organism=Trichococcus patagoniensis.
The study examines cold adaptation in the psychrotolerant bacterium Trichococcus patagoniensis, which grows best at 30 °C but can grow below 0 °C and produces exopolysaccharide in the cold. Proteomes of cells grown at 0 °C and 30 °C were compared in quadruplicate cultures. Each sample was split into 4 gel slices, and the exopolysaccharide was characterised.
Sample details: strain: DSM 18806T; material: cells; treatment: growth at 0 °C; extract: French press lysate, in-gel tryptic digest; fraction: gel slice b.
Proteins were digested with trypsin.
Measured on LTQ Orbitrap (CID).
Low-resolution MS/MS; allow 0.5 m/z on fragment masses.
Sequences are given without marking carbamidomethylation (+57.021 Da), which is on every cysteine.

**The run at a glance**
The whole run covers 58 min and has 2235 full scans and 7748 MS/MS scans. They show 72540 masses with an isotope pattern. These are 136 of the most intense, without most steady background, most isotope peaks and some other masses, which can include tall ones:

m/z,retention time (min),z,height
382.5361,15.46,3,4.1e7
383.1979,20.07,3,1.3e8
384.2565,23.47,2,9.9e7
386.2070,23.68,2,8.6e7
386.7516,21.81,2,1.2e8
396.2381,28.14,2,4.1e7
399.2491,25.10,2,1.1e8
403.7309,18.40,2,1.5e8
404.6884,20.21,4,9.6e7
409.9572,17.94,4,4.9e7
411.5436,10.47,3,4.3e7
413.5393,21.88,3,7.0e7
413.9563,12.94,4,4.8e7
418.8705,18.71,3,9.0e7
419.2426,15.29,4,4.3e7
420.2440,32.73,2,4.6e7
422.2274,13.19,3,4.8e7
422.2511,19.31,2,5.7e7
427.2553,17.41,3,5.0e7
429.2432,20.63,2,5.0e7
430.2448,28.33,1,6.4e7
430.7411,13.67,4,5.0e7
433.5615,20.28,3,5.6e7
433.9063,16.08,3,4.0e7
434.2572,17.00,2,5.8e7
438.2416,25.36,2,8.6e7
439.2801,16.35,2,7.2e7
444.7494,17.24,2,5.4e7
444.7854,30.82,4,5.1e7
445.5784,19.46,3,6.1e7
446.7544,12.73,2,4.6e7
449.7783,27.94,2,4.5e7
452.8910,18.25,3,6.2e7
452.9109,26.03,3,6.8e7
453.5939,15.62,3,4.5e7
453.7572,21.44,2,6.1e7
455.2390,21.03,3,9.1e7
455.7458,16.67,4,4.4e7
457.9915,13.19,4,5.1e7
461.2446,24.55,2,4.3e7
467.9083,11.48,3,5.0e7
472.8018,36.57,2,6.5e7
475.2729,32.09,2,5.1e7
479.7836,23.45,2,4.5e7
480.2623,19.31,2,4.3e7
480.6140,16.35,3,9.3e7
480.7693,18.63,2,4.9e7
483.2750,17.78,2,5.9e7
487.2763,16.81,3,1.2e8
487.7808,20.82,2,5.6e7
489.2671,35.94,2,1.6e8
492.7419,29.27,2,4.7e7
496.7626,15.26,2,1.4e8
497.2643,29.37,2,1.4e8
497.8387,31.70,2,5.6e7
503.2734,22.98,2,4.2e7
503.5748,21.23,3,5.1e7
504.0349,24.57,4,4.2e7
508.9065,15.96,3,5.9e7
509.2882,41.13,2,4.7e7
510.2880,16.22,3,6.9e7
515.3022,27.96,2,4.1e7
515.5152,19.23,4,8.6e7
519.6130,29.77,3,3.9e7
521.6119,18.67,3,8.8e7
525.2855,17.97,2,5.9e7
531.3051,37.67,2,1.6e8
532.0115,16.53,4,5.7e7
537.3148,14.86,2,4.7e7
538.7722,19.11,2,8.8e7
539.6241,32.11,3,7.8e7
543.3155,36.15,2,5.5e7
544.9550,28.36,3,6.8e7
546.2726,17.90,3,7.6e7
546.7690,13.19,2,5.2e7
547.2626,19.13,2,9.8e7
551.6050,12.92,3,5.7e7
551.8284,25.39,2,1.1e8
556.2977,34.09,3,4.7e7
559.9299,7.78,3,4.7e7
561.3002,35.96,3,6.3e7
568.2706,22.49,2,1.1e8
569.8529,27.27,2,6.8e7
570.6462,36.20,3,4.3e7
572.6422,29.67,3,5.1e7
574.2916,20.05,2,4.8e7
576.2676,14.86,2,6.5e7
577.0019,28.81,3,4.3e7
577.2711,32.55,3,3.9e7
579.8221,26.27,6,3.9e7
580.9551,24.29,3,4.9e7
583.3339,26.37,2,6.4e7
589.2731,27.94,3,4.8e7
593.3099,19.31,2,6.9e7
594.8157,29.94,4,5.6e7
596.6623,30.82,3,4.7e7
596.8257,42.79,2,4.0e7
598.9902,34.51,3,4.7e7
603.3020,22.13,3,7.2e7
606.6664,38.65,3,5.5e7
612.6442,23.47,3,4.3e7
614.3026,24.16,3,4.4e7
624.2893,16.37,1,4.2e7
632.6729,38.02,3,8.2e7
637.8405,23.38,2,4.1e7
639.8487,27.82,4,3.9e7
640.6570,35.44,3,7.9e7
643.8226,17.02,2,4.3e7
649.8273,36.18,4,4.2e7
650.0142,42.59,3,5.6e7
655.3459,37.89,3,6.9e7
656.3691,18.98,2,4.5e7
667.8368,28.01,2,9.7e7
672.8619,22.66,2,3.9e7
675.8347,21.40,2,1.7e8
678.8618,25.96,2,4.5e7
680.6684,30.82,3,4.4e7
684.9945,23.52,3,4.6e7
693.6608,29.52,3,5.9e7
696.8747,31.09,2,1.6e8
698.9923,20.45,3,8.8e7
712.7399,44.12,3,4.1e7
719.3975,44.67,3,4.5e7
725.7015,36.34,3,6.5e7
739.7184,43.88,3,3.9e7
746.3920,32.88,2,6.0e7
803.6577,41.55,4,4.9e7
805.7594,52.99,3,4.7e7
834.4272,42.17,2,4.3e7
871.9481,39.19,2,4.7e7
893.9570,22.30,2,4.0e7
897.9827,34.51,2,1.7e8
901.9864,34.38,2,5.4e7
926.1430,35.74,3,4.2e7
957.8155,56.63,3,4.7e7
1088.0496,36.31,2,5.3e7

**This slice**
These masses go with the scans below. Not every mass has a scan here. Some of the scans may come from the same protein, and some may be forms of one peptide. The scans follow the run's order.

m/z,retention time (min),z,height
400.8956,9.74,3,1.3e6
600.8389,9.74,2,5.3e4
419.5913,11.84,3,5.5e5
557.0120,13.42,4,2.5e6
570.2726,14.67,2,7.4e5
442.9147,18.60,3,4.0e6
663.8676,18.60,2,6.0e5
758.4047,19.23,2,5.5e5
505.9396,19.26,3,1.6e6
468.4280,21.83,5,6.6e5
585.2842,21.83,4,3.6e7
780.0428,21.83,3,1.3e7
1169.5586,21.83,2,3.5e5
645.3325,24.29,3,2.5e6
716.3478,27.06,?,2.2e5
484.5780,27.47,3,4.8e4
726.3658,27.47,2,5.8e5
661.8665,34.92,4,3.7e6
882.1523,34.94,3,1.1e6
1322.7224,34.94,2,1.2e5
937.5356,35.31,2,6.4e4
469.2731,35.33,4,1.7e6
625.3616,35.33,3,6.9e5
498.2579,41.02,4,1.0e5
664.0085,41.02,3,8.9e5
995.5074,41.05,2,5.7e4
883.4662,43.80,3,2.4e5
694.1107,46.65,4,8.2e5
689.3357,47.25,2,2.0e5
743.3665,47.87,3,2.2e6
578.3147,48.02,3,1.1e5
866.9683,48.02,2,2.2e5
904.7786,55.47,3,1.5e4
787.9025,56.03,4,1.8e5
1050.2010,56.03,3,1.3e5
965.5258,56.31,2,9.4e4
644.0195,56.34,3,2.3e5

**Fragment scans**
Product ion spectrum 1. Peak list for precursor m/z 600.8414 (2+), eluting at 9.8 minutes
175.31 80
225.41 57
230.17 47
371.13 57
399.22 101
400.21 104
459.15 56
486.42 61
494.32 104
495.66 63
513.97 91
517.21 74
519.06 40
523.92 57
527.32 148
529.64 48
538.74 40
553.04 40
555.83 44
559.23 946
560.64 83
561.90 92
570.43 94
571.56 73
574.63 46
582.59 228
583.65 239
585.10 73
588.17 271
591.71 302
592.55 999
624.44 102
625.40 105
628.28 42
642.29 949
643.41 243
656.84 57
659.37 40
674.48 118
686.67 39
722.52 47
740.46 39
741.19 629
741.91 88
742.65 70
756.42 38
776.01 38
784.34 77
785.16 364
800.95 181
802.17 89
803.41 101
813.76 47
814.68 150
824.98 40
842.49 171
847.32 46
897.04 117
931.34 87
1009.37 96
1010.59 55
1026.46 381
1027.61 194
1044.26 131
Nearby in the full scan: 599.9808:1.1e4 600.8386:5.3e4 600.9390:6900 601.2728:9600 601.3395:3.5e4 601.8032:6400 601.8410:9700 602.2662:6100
Interpretation: RIEKDAALER, 0.99
Protein: ATP-dependent Clp protease ATP-binding subunit ClpE (C8U37_10190, A0A2T5IR01)
Fragment matches: {"a_3": 371.13, "b_3": 399.22, "y_3-NH3": 400.21, "b_9++ or y_9-H2O++": 513.97, "b_4": 527.32, "y_5": 559.23, "parent-H2O++": 591.71, "b_5-NH3": 625.40, "b_5": 642.29, "b_5 13C": 643.41, "y_6": 674.48, "a_7": 756.42, "y_8": 931.34, "b_9-NH3": 1009.37, "b_9": 1026.46, "b_9 13C": 1027.61, "y_9": 1044.26}

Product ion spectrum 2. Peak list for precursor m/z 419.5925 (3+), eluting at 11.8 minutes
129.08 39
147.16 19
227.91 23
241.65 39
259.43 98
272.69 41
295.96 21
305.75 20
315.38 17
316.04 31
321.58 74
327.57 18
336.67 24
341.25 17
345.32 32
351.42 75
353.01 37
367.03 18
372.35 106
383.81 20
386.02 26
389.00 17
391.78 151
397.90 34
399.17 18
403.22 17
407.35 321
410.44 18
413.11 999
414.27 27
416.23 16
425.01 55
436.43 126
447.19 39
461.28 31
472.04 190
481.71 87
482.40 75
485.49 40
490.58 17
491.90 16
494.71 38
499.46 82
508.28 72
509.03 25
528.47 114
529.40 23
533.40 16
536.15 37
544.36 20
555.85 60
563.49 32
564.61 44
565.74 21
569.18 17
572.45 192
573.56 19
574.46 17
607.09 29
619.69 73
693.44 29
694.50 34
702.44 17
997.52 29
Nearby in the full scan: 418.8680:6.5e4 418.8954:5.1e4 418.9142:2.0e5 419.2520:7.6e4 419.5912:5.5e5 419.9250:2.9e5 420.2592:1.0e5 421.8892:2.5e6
Interpretation: IKKGEQEALIK, 0.99
Protein: Cyclic-di-AMP phosphodiesterase (C8U37_11363, A0A2T5IIK3)
Fragment matches: {"y_1-H2O": 129.08, "y_6++": 351.42, "b_7++": 407.35, "b_9++ or y_9-H2O++": 499.46, "y_9++": 508.28, "b_10++": 555.85, "y_10++": 572.45, "b_9": 997.52}

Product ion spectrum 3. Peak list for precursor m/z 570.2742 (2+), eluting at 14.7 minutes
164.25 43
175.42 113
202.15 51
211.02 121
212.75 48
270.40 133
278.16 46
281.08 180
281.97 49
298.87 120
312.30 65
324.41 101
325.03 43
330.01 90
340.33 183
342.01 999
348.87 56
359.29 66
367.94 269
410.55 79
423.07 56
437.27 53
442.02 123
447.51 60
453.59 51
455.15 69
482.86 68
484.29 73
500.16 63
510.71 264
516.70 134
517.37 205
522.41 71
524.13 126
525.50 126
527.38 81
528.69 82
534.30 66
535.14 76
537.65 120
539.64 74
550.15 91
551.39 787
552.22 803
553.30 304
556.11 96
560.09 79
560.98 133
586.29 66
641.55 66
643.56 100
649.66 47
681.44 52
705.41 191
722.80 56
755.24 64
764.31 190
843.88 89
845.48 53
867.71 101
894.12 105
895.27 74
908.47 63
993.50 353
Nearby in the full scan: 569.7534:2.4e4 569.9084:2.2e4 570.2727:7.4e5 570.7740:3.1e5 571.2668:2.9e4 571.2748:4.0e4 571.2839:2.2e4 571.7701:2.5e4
Interpretation: no confident match

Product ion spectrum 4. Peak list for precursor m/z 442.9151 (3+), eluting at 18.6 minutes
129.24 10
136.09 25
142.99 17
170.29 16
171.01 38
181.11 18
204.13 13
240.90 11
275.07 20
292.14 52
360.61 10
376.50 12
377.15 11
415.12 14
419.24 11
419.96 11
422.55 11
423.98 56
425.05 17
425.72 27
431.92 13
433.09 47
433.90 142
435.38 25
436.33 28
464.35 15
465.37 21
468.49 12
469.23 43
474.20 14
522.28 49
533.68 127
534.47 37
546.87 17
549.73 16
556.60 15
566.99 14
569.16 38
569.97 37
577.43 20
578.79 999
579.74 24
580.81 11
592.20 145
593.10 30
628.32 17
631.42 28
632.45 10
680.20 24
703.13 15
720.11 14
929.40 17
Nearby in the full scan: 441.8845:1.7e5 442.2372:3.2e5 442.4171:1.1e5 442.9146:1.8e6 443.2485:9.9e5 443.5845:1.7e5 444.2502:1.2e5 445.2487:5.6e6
Interpretation: AVINPEKIKEGE, 0.99
Protein: Cyclic-di-AMP phosphodiesterase (C8U37_11363, A0A2T5IIK3)
Fragment matches: {"b_2": 171.01, "y_8++": 465.37, "y_9++": 522.28, "y_10++": 578.79}

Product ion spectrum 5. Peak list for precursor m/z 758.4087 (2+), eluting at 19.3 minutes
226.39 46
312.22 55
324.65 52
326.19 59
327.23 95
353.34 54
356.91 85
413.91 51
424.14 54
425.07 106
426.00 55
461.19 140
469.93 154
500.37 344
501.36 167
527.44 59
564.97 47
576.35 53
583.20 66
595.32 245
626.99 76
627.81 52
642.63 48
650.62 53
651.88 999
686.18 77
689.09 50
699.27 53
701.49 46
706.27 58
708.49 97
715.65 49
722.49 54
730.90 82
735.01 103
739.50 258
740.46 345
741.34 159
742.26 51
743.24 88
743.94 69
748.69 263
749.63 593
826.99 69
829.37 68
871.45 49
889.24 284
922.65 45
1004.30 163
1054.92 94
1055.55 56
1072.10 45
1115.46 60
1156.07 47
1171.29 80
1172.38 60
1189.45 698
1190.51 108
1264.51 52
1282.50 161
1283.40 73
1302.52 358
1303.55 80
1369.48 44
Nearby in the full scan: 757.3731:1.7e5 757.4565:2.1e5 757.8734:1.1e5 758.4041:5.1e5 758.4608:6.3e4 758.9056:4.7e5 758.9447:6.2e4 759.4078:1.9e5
Interpretation: NVIGQDEAIDKVSK, 0.99
Protein: ATP-dependent Clp protease ATP-binding subunit ClpE (C8U37_10190, A0A2T5IR01)
Fragment matches: {"b_3": 327.23, "y_4": 461.19, "y_11++": 595.32, "y_12++": 651.88, "y_7-NH3": 743.24, "parent-H2O++": 749.63, "y_8-H2O": 871.45, "y_8": 889.24, "y_9": 1004.30, "y_10-NH3": 1115.46, "y_11": 1189.45, "y_11 13C": 1190.51, "b_12-H2O": 1264.51, "b_12": 1282.50, "b_12 13C": 1283.40, "y_12": 1302.52, "y_12 13C": 1303.55, "b_13": 1369.48}

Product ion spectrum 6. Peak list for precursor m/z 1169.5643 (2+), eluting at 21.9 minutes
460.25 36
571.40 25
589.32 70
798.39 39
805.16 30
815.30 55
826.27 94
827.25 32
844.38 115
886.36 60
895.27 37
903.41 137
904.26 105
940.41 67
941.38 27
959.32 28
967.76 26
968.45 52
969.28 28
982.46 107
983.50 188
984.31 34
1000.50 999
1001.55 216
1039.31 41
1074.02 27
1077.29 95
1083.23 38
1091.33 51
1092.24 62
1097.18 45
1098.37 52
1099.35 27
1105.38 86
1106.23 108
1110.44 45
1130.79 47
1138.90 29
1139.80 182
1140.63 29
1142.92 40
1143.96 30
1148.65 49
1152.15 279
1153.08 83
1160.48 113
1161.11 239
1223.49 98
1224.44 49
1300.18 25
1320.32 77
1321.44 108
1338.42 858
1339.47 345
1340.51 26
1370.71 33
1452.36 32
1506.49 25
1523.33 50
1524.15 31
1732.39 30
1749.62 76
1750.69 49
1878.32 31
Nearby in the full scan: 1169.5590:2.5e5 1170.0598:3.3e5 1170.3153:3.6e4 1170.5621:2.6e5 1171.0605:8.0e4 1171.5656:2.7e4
Interpretation: KGFAEASNYAAIDNAPEERER, 0.99
Protein: Elongation factor Tu (tuf, A0A2T5IP87)
Fragment matches: {"y_3": 460.25, "y_4": 589.32, "y_6-NH3": 798.39, "b_8": 805.16, "y_6": 815.30, "y_7": 886.36, "y_16++": 903.41, "a_9": 940.41, "y_17++": 967.76, "b_9": 968.45, "b_9 13C": 969.28, "y_8-H2O": 982.46, "y_8-NH3": 983.50, "y_8-NH3 13C": 984.31, "y_8": 1000.50, "y_8 13C": 1001.55, "b_10": 1039.31, "y_19++": 1077.29, "y_9-NH3": 1098.37, "y_9-NH3 13C": 1099.35, "y_20++": 1105.38, "b_11": 1110.44, "parent-H2O++": 1160.48, "b_12": 1223.49, "b_12 13C": 1224.44, "b_13-NH3": 1321.44, "b_13": 1338.42, "b_13 13C": 1339.47, "y_12": 1370.71, "b_15-NH3": 1506.49, "b_17": 1749.62, "b_17 13C": 1750.69}

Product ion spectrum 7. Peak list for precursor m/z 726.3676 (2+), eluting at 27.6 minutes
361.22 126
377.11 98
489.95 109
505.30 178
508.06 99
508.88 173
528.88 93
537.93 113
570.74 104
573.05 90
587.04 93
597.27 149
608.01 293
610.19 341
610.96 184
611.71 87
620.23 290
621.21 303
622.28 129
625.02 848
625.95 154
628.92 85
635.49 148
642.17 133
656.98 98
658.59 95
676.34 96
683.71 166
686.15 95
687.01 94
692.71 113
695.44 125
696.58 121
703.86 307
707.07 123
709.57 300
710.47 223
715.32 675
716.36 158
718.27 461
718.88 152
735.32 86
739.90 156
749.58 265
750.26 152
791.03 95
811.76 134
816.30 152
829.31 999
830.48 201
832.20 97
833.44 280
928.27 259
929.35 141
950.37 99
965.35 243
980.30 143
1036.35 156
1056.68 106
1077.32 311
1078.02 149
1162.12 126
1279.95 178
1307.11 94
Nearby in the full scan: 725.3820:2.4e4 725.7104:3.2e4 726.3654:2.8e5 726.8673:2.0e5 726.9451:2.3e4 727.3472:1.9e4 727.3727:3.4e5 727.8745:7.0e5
Interpretation: TLVEM[+15.9949]IEPYQGR, 0.90
Protein: site-specific DNA-methyltransferase (adenine-specific) (C8U37_10867, A0A2T5IL33)
Fragment matches: {"y_6": 749.58}

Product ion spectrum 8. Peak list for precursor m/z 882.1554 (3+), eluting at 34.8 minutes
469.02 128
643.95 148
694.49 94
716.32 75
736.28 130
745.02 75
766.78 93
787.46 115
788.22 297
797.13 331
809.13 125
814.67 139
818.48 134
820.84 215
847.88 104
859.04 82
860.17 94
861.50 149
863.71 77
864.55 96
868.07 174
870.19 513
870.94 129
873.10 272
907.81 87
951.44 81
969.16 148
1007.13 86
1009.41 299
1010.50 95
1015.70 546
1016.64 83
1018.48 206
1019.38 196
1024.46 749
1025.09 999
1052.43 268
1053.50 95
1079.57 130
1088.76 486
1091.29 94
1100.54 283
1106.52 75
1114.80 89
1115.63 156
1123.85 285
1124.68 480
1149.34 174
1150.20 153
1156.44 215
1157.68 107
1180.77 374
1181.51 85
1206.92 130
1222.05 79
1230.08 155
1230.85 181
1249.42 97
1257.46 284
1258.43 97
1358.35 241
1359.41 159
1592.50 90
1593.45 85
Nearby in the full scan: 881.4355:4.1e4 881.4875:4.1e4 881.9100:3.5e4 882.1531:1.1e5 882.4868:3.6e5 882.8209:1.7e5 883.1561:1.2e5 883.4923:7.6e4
Interpretation: GQVLAKPGSITPHTTFTAEVYVLSK, 0.99
Protein: Elongation factor Tu (tuf, A0A2T5IP87)
Fragment matches: {"b_5": 469.02, "b_13++": 643.95, "b_14++": 694.49, "b_15++": 745.02, "y_14++": 797.13, "b_16++": 818.48, "b_10": 951.44, "b_19++": 969.16, "y_9": 1009.41, "y_9 13C": 1010.50, "b_20++": 1018.48, "y_19++": 1024.46, "b_11": 1052.43, "b_11 13C": 1053.50, "y_20-H2O++": 1079.57, "y_20++": 1088.76, "y_21++": 1123.85, "b_22++": 1149.34, "y_10": 1156.44, "y_22++": 1180.77, "y_23-NH3++": 1222.05, "y_23++": 1230.08, "b_24++": 1249.42, "y_11": 1257.46, "y_11 13C": 1258.43}

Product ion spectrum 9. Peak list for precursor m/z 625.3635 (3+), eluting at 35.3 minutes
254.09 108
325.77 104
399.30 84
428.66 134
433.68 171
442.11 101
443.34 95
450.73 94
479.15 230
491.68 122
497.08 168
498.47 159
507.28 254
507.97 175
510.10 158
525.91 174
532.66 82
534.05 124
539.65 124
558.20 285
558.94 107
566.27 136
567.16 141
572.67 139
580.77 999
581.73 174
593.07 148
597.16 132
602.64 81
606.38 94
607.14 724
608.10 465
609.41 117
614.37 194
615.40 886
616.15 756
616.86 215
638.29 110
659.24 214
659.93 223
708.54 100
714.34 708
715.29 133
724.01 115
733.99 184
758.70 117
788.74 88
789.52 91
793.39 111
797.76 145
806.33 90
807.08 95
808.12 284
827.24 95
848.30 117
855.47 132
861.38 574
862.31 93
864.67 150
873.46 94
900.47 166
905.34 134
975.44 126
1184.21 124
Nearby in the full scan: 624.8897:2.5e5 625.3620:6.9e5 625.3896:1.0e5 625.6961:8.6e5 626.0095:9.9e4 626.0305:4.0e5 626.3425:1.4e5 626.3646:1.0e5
Interpretation: KNRPIGSFLFVGPTGVGK, 0.99
Protein: ATP-dependent Clp protease ATP-binding subunit ClpE (C8U37_10190, A0A2T5IR01)
Fragment matches: {"b_3": 399.30, "b_8++": 450.73, "b_9++": 507.28, "y_6": 558.20, "b_10++": 580.77, "b_5": 609.41, "y_7": 615.40, "y_8": 714.34, "y_8 13C": 715.29, "b_17-H2O++": 855.47, "y_9": 861.38, "y_9 13C": 862.31, "b_17++ or y_17-H2O++": 864.67, "y_17++": 873.46, "b_8": 900.47}

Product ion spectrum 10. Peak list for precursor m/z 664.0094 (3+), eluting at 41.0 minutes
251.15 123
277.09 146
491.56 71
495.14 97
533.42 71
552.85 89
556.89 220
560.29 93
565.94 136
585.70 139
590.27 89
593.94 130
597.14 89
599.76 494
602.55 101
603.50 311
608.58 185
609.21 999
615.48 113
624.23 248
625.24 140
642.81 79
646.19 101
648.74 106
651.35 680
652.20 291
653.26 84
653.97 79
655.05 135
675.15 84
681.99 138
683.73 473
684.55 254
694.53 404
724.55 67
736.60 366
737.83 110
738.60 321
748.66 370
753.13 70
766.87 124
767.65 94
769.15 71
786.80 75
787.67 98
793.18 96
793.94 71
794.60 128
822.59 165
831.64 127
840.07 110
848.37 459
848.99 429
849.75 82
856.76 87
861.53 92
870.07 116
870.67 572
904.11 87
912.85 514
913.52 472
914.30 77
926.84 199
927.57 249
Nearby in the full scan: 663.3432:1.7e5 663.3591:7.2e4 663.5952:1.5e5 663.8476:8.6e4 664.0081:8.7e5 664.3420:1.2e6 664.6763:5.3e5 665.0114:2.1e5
Interpretation: HLEDEIRKNLGGIGYEF, 0.99
Protein: site-specific DNA-methyltransferase (adenine-specific) (C8U37_10867, A0A2T5IL33)
Fragment matches: {"b_2": 251.15, "y_2-H2O": 277.09, "b_4": 495.14, "b_16+++": 609.21, "b_5": 624.23, "b_12++": 681.99, "y_12++": 683.73, "b_13++": 738.60, "y_13++": 748.66, "b_14++": 766.87, "b_15++": 848.37, "y_15++": 870.67, "b_16++": 912.85, "y_16++": 926.84}

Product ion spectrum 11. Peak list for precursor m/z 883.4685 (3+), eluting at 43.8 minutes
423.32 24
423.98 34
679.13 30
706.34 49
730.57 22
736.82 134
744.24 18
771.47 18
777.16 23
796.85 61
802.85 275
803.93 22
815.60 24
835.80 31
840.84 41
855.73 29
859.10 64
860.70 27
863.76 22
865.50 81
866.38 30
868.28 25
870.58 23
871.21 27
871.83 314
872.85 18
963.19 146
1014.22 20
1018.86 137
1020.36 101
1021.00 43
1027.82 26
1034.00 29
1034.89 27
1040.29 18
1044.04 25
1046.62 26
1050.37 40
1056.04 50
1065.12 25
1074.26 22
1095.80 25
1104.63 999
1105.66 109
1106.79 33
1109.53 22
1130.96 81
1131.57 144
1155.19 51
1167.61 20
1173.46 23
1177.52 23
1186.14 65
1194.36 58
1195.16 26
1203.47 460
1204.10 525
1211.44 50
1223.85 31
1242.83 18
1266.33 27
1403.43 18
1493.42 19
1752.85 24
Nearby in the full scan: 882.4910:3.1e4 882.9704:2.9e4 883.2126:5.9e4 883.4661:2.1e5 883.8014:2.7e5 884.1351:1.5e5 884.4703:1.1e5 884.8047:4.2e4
Interpretation: QNPTPADGDPVVTEQDIQKIIEIK, 0.99
Protein: ATP-dependent Clp protease ATP-binding subunit ClpE (C8U37_10190, A0A2T5IR01)
Fragment matches: {"b_4-H2O": 423.32, "y_11++": 679.13, "b_7-H2O": 706.34, "y_20+++": 736.82, "y_22+++": 802.85, "y_7": 871.83, "y_7 13C": 872.85, "y_17++": 963.19, "y_18++": 1020.36, "y_19++": 1056.04, "b_20-H2O++": 1065.12, "b_20++": 1074.26, "y_20++": 1104.63, "b_21++": 1130.96, "y_21++": 1155.19, "b_12-H2O": 1173.46, "b_22-H2O++": 1186.14, "y_22++": 1204.10, "y_15": 1752.85}

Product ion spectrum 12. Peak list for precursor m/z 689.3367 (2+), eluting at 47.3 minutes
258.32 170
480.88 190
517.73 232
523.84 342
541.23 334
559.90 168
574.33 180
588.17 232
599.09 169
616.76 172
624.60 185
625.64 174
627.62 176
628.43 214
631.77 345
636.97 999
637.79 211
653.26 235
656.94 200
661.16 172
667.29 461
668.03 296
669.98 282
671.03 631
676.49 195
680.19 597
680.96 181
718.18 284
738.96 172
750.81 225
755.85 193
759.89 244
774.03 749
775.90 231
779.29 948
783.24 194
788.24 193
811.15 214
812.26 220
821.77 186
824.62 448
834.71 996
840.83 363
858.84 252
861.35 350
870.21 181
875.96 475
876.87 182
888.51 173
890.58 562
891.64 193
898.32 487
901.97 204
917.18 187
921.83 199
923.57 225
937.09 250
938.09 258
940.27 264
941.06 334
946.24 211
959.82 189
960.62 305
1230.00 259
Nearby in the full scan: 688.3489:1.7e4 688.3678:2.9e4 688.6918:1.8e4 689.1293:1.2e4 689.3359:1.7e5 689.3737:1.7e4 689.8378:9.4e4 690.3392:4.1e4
Interpretation: none found

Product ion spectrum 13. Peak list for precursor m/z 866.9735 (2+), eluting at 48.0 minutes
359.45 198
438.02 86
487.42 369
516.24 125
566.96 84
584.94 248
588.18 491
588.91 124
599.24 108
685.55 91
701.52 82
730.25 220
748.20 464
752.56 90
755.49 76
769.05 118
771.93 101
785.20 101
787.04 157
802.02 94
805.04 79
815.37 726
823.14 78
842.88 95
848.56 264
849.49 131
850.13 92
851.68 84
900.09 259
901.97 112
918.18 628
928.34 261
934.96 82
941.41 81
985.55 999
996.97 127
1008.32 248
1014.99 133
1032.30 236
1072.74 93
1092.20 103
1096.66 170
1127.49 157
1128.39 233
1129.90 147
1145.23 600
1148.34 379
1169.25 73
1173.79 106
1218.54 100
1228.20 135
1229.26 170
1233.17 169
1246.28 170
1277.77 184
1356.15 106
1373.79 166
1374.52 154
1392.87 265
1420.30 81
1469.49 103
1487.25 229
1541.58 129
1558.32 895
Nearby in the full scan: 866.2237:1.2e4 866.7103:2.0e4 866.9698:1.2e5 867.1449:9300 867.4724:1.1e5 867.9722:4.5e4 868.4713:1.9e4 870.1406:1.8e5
Interpretation: GGLLDEYGINLTQLAR, 0.99
Protein: ATP-dependent Clp protease ATP-binding subunit ClpE (C8U37_10190, A0A2T5IR01)
Fragment matches: {"b_5-H2O": 438.02, "y_4": 487.42, "b_6": 584.94, "y_5": 588.18, "b_7-H2O": 730.25, "b_7": 748.20, "b_8-H2O": 787.04, "b_8": 805.04, "y_7": 815.37, "b_9": 918.18, "y_8": 928.34, "y_9": 985.55, "b_10": 1032.30, "b_11-H2O": 1127.49, "b_11-NH3": 1128.39, "b_11": 1145.23, "y_10": 1148.34, "b_12": 1246.28, "b_13": 1374.52, "b_14-H2O": 1469.49, "b_15-NH3": 1541.58}

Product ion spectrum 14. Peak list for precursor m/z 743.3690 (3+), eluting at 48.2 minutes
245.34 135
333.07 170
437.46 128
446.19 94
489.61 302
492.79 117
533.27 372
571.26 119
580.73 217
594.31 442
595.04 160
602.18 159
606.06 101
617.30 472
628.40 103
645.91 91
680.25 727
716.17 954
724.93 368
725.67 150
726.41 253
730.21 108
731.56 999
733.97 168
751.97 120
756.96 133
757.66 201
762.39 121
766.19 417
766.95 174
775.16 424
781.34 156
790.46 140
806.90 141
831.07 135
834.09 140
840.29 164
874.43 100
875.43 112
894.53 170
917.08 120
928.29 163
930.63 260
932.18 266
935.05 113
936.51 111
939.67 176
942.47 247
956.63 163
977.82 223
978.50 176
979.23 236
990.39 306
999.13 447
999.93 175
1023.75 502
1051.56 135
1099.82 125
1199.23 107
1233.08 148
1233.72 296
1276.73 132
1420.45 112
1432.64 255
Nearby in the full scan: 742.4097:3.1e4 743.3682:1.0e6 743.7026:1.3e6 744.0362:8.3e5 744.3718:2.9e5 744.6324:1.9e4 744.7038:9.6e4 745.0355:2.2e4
Interpretation: QTDKPFMM[+15.9949]PIEDVFSITGR, 0.65 / QTDKPFM[+15.9949]MPIEDVFSITGR, 0.35
Too few site-determining ions to place the modification firmly.
Protein: Elongation factor Tu (tuf, A0A2T5IP87)
Fragment matches (best match): {"y_3": 333.07, "y_4": 446.19, "y_5": 533.27, "b_10-H2O++": 594.31, "y_11++": 617.30, "y_6": 680.25, "b_12++": 725.67, "y_7-NH3": 762.39, "b_13++": 775.16, "y_8": 894.53, "b_16-H2O++": 939.67, "y_16++": 942.47, "b_8-NH3": 978.50, "b_17++": 999.13, "y_9": 1023.75, "y_11": 1233.72}

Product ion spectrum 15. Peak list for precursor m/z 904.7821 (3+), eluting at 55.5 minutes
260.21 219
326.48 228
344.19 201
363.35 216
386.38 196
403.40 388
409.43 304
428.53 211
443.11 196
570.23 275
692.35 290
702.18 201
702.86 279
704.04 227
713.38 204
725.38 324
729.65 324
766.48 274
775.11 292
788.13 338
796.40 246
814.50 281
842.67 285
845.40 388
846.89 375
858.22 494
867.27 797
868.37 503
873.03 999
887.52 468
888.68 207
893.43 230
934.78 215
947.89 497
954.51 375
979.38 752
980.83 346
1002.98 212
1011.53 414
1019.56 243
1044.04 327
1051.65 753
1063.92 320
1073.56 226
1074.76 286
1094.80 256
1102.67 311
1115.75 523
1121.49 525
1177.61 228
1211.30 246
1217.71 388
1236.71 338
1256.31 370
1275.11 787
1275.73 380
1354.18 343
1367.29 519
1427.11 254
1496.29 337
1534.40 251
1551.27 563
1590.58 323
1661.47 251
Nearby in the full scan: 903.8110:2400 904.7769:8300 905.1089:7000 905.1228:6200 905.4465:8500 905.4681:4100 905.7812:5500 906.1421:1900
Interpretation: SNVNNYLTNQLTNWANMNNVFLK, 0.90
Protein: Cyclic-di-AMP phosphodiesterase (C8U37_11363, A0A2T5IIK3)
Fragment matches: {"y_2": 260.21, "b_6": 692.35, "y_14++": 846.89, "b_15++": 867.27, "y_16++": 954.51, "y_8": 979.38, "y_10": 1236.71, "y_21++": 1256.31}

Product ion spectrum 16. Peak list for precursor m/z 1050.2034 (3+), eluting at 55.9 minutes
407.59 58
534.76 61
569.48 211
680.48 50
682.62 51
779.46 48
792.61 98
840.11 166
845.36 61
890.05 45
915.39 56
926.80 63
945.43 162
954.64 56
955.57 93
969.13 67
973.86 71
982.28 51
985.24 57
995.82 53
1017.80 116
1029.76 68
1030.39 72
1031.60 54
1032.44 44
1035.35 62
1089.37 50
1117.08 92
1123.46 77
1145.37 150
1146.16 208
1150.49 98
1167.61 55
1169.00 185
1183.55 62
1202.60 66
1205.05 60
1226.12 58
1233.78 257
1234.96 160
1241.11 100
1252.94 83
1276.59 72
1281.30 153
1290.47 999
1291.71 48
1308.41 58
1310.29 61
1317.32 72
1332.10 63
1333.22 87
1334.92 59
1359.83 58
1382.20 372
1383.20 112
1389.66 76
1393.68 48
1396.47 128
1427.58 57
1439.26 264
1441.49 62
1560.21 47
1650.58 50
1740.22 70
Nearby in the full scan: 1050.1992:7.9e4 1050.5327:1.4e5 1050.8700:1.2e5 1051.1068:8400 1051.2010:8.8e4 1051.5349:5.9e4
Interpretation: ALEGDPAYEEKILELM[+15.9949]AAVDEYIPTPVR, 0.90
Protein: Elongation factor Tu (tuf, A0A2T5IP87)
Fragment matches: {"y_5": 569.48, "y_6": 682.62, "y_7": 845.36, "b_17++": 945.43, "y_17++": 973.86, "y_9": 1089.37, "b_23++": 1290.47, "y_23++": 1332.10}

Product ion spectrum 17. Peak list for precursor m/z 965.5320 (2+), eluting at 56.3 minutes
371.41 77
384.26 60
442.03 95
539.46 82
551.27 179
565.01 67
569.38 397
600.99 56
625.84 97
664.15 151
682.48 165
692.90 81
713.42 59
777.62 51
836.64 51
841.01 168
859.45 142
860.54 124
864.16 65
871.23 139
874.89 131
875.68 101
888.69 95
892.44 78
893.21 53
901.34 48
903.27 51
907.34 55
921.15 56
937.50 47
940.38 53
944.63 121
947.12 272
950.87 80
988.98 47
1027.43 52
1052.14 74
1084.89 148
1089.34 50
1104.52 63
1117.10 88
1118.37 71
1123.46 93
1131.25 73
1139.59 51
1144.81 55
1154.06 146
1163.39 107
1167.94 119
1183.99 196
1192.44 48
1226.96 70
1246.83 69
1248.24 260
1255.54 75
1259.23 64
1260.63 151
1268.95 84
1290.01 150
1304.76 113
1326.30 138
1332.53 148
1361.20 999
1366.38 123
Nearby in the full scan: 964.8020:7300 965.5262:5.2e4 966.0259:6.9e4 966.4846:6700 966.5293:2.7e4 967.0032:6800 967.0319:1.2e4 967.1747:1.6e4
Relative to scan 16, the neutral mass is about 1218.54 Da lighter. Shared peaks include scan 16's y_5, y_6 and y_9.
Interpretation: ILELMAAVDEYIPTPVR, 0.85
Protein: Elongation factor Tu (tuf, A0A2T5IP87)
Fragment matches: {"y_5-H2O": 551.27, "y_5": 569.38, "y_6": 682.48, "y_9": 1089.34, "b_11": 1248.24}

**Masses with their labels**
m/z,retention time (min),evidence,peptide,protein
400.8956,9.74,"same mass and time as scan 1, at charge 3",RIEKDAALER,ATP-dependent Clp protease ATP-binding subunit ClpE (A0A2T5IR01)
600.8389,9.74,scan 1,RIEKDAALER,ATP-dependent Clp protease ATP-binding subunit ClpE (A0A2T5IR01)
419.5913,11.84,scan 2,IKKGEQEALIK,Cyclic-di-AMP phosphodiesterase (A0A2T5IIK3)
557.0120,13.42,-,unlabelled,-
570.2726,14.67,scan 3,unlabelled,-
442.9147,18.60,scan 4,AVINPEKIKEGE,Cyclic-di-AMP phosphodiesterase (A0A2T5IIK3)
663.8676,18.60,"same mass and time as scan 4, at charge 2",AVINPEKIKEGE,Cyclic-di-AMP phosphodiesterase (A0A2T5IIK3)
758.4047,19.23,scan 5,NVIGQDEAIDKVSK,ATP-dependent Clp protease ATP-binding subunit ClpE (A0A2T5IR01)
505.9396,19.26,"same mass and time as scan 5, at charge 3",NVIGQDEAIDKVSK,ATP-dependent Clp protease ATP-binding subunit ClpE (A0A2T5IR01)
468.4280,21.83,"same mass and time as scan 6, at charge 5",KGFAEASNYAAIDNAPEERER,tuf
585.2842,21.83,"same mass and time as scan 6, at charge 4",KGFAEASNYAAIDNAPEERER,tuf
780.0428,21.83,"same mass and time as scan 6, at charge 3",KGFAEASNYAAIDNAPEERER,tuf
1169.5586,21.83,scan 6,KGFAEASNYAAIDNAPEERER,tuf
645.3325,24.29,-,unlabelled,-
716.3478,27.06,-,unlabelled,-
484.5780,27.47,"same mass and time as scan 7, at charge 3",TLVEM[+15.9949]IEPYQGR,site-specific DNA-methyltransferase (adenine-specific) (A0A2T5IL33)
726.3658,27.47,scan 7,TLVEM[+15.9949]IEPYQGR,site-specific DNA-methyltransferase (adenine-specific) (A0A2T5IL33)
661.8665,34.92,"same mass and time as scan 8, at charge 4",GQVLAKPGSITPHTTFTAEVYVLSK,tuf
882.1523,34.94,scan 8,GQVLAKPGSITPHTTFTAEVYVLSK,tuf
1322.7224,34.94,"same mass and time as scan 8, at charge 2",GQVLAKPGSITPHTTFTAEVYVLSK,tuf
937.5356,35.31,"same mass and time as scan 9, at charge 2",KNRPIGSFLFVGPTGVGK,ATP-dependent Clp protease ATP-binding subunit ClpE (A0A2T5IR01)
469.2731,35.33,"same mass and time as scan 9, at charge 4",KNRPIGSFLFVGPTGVGK,ATP-dependent Clp protease ATP-binding subunit ClpE (A0A2T5IR01)
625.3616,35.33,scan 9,KNRPIGSFLFVGPTGVGK,ATP-dependent Clp protease ATP-binding subunit ClpE (A0A2T5IR01)
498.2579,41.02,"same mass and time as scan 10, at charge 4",HLEDEIRKNLGGIGYEF,site-specific DNA-methyltransferase (adenine-specific) (A0A2T5IL33)
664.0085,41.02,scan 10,HLEDEIRKNLGGIGYEF,site-specific DNA-methyltransferase (adenine-specific) (A0A2T5IL33)
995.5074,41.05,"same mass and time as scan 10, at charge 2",HLEDEIRKNLGGIGYEF,site-specific DNA-methyltransferase (adenine-specific) (A0A2T5IL33)
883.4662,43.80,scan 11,QNPTPADGDPVVTEQDIQKIIEIK,ATP-dependent Clp protease ATP-binding subunit ClpE (A0A2T5IR01)
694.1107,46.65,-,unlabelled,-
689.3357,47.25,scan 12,unlabelled,-
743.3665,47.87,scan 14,QTDKPFMM[+15.9949]PIEDVFSITGR (site uncertain),tuf
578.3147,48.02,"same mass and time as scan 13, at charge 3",GGLLDEYGINLTQLAR,ATP-dependent Clp protease ATP-binding subunit ClpE (A0A2T5IR01)
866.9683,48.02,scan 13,GGLLDEYGINLTQLAR,ATP-dependent Clp protease ATP-binding subunit ClpE (A0A2T5IR01)
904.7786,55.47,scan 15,SNVNNYLTNQLTNWANMNNVFLK,Cyclic-di-AMP phosphodiesterase (A0A2T5IIK3)
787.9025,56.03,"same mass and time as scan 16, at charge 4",ALEGDPAYEEKILELM[+15.9949]AAVDEYIPTPVR,tuf
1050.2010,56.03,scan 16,ALEGDPAYEEKILELM[+15.9949]AAVDEYIPTPVR,tuf
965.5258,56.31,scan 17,ILELMAAVDEYIPTPVR,tuf
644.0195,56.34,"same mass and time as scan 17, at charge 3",ILELMAAVDEYIPTPVR,tuf

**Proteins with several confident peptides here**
- Scans 1, 5, 9, 11 and 13: 5 peptides of ATP-dependent Clp protease ATP-binding subunit ClpE (C8U37_10190, A0A2T5IR01). These scans cover residues 95-110, 257-266, 386-409, 435-448 and 460-477 of its 732 residues.
- Scans 2, 4 and 15: 3 peptides of Cyclic-di-AMP phosphodiesterase (C8U37_11363, A0A2T5IIK3). These scans cover residues 81-91, 209-231 and 661-672 of its 672 residues.
- Scans 6, 8, 14, 16 and 17: 5 peptides of Elongation factor Tu (tuf, A0A2T5IP87). These scans cover residues 39-59, 178-224 and 291-315 of its 395 residues.
- Scans 7 and 10: 2 peptides of site-specific DNA-methyltransferase (adenine-specific) (C8U37_10867, A0A2T5IL33). These scans cover residues 182-193 and 491-507 of its 507 residues.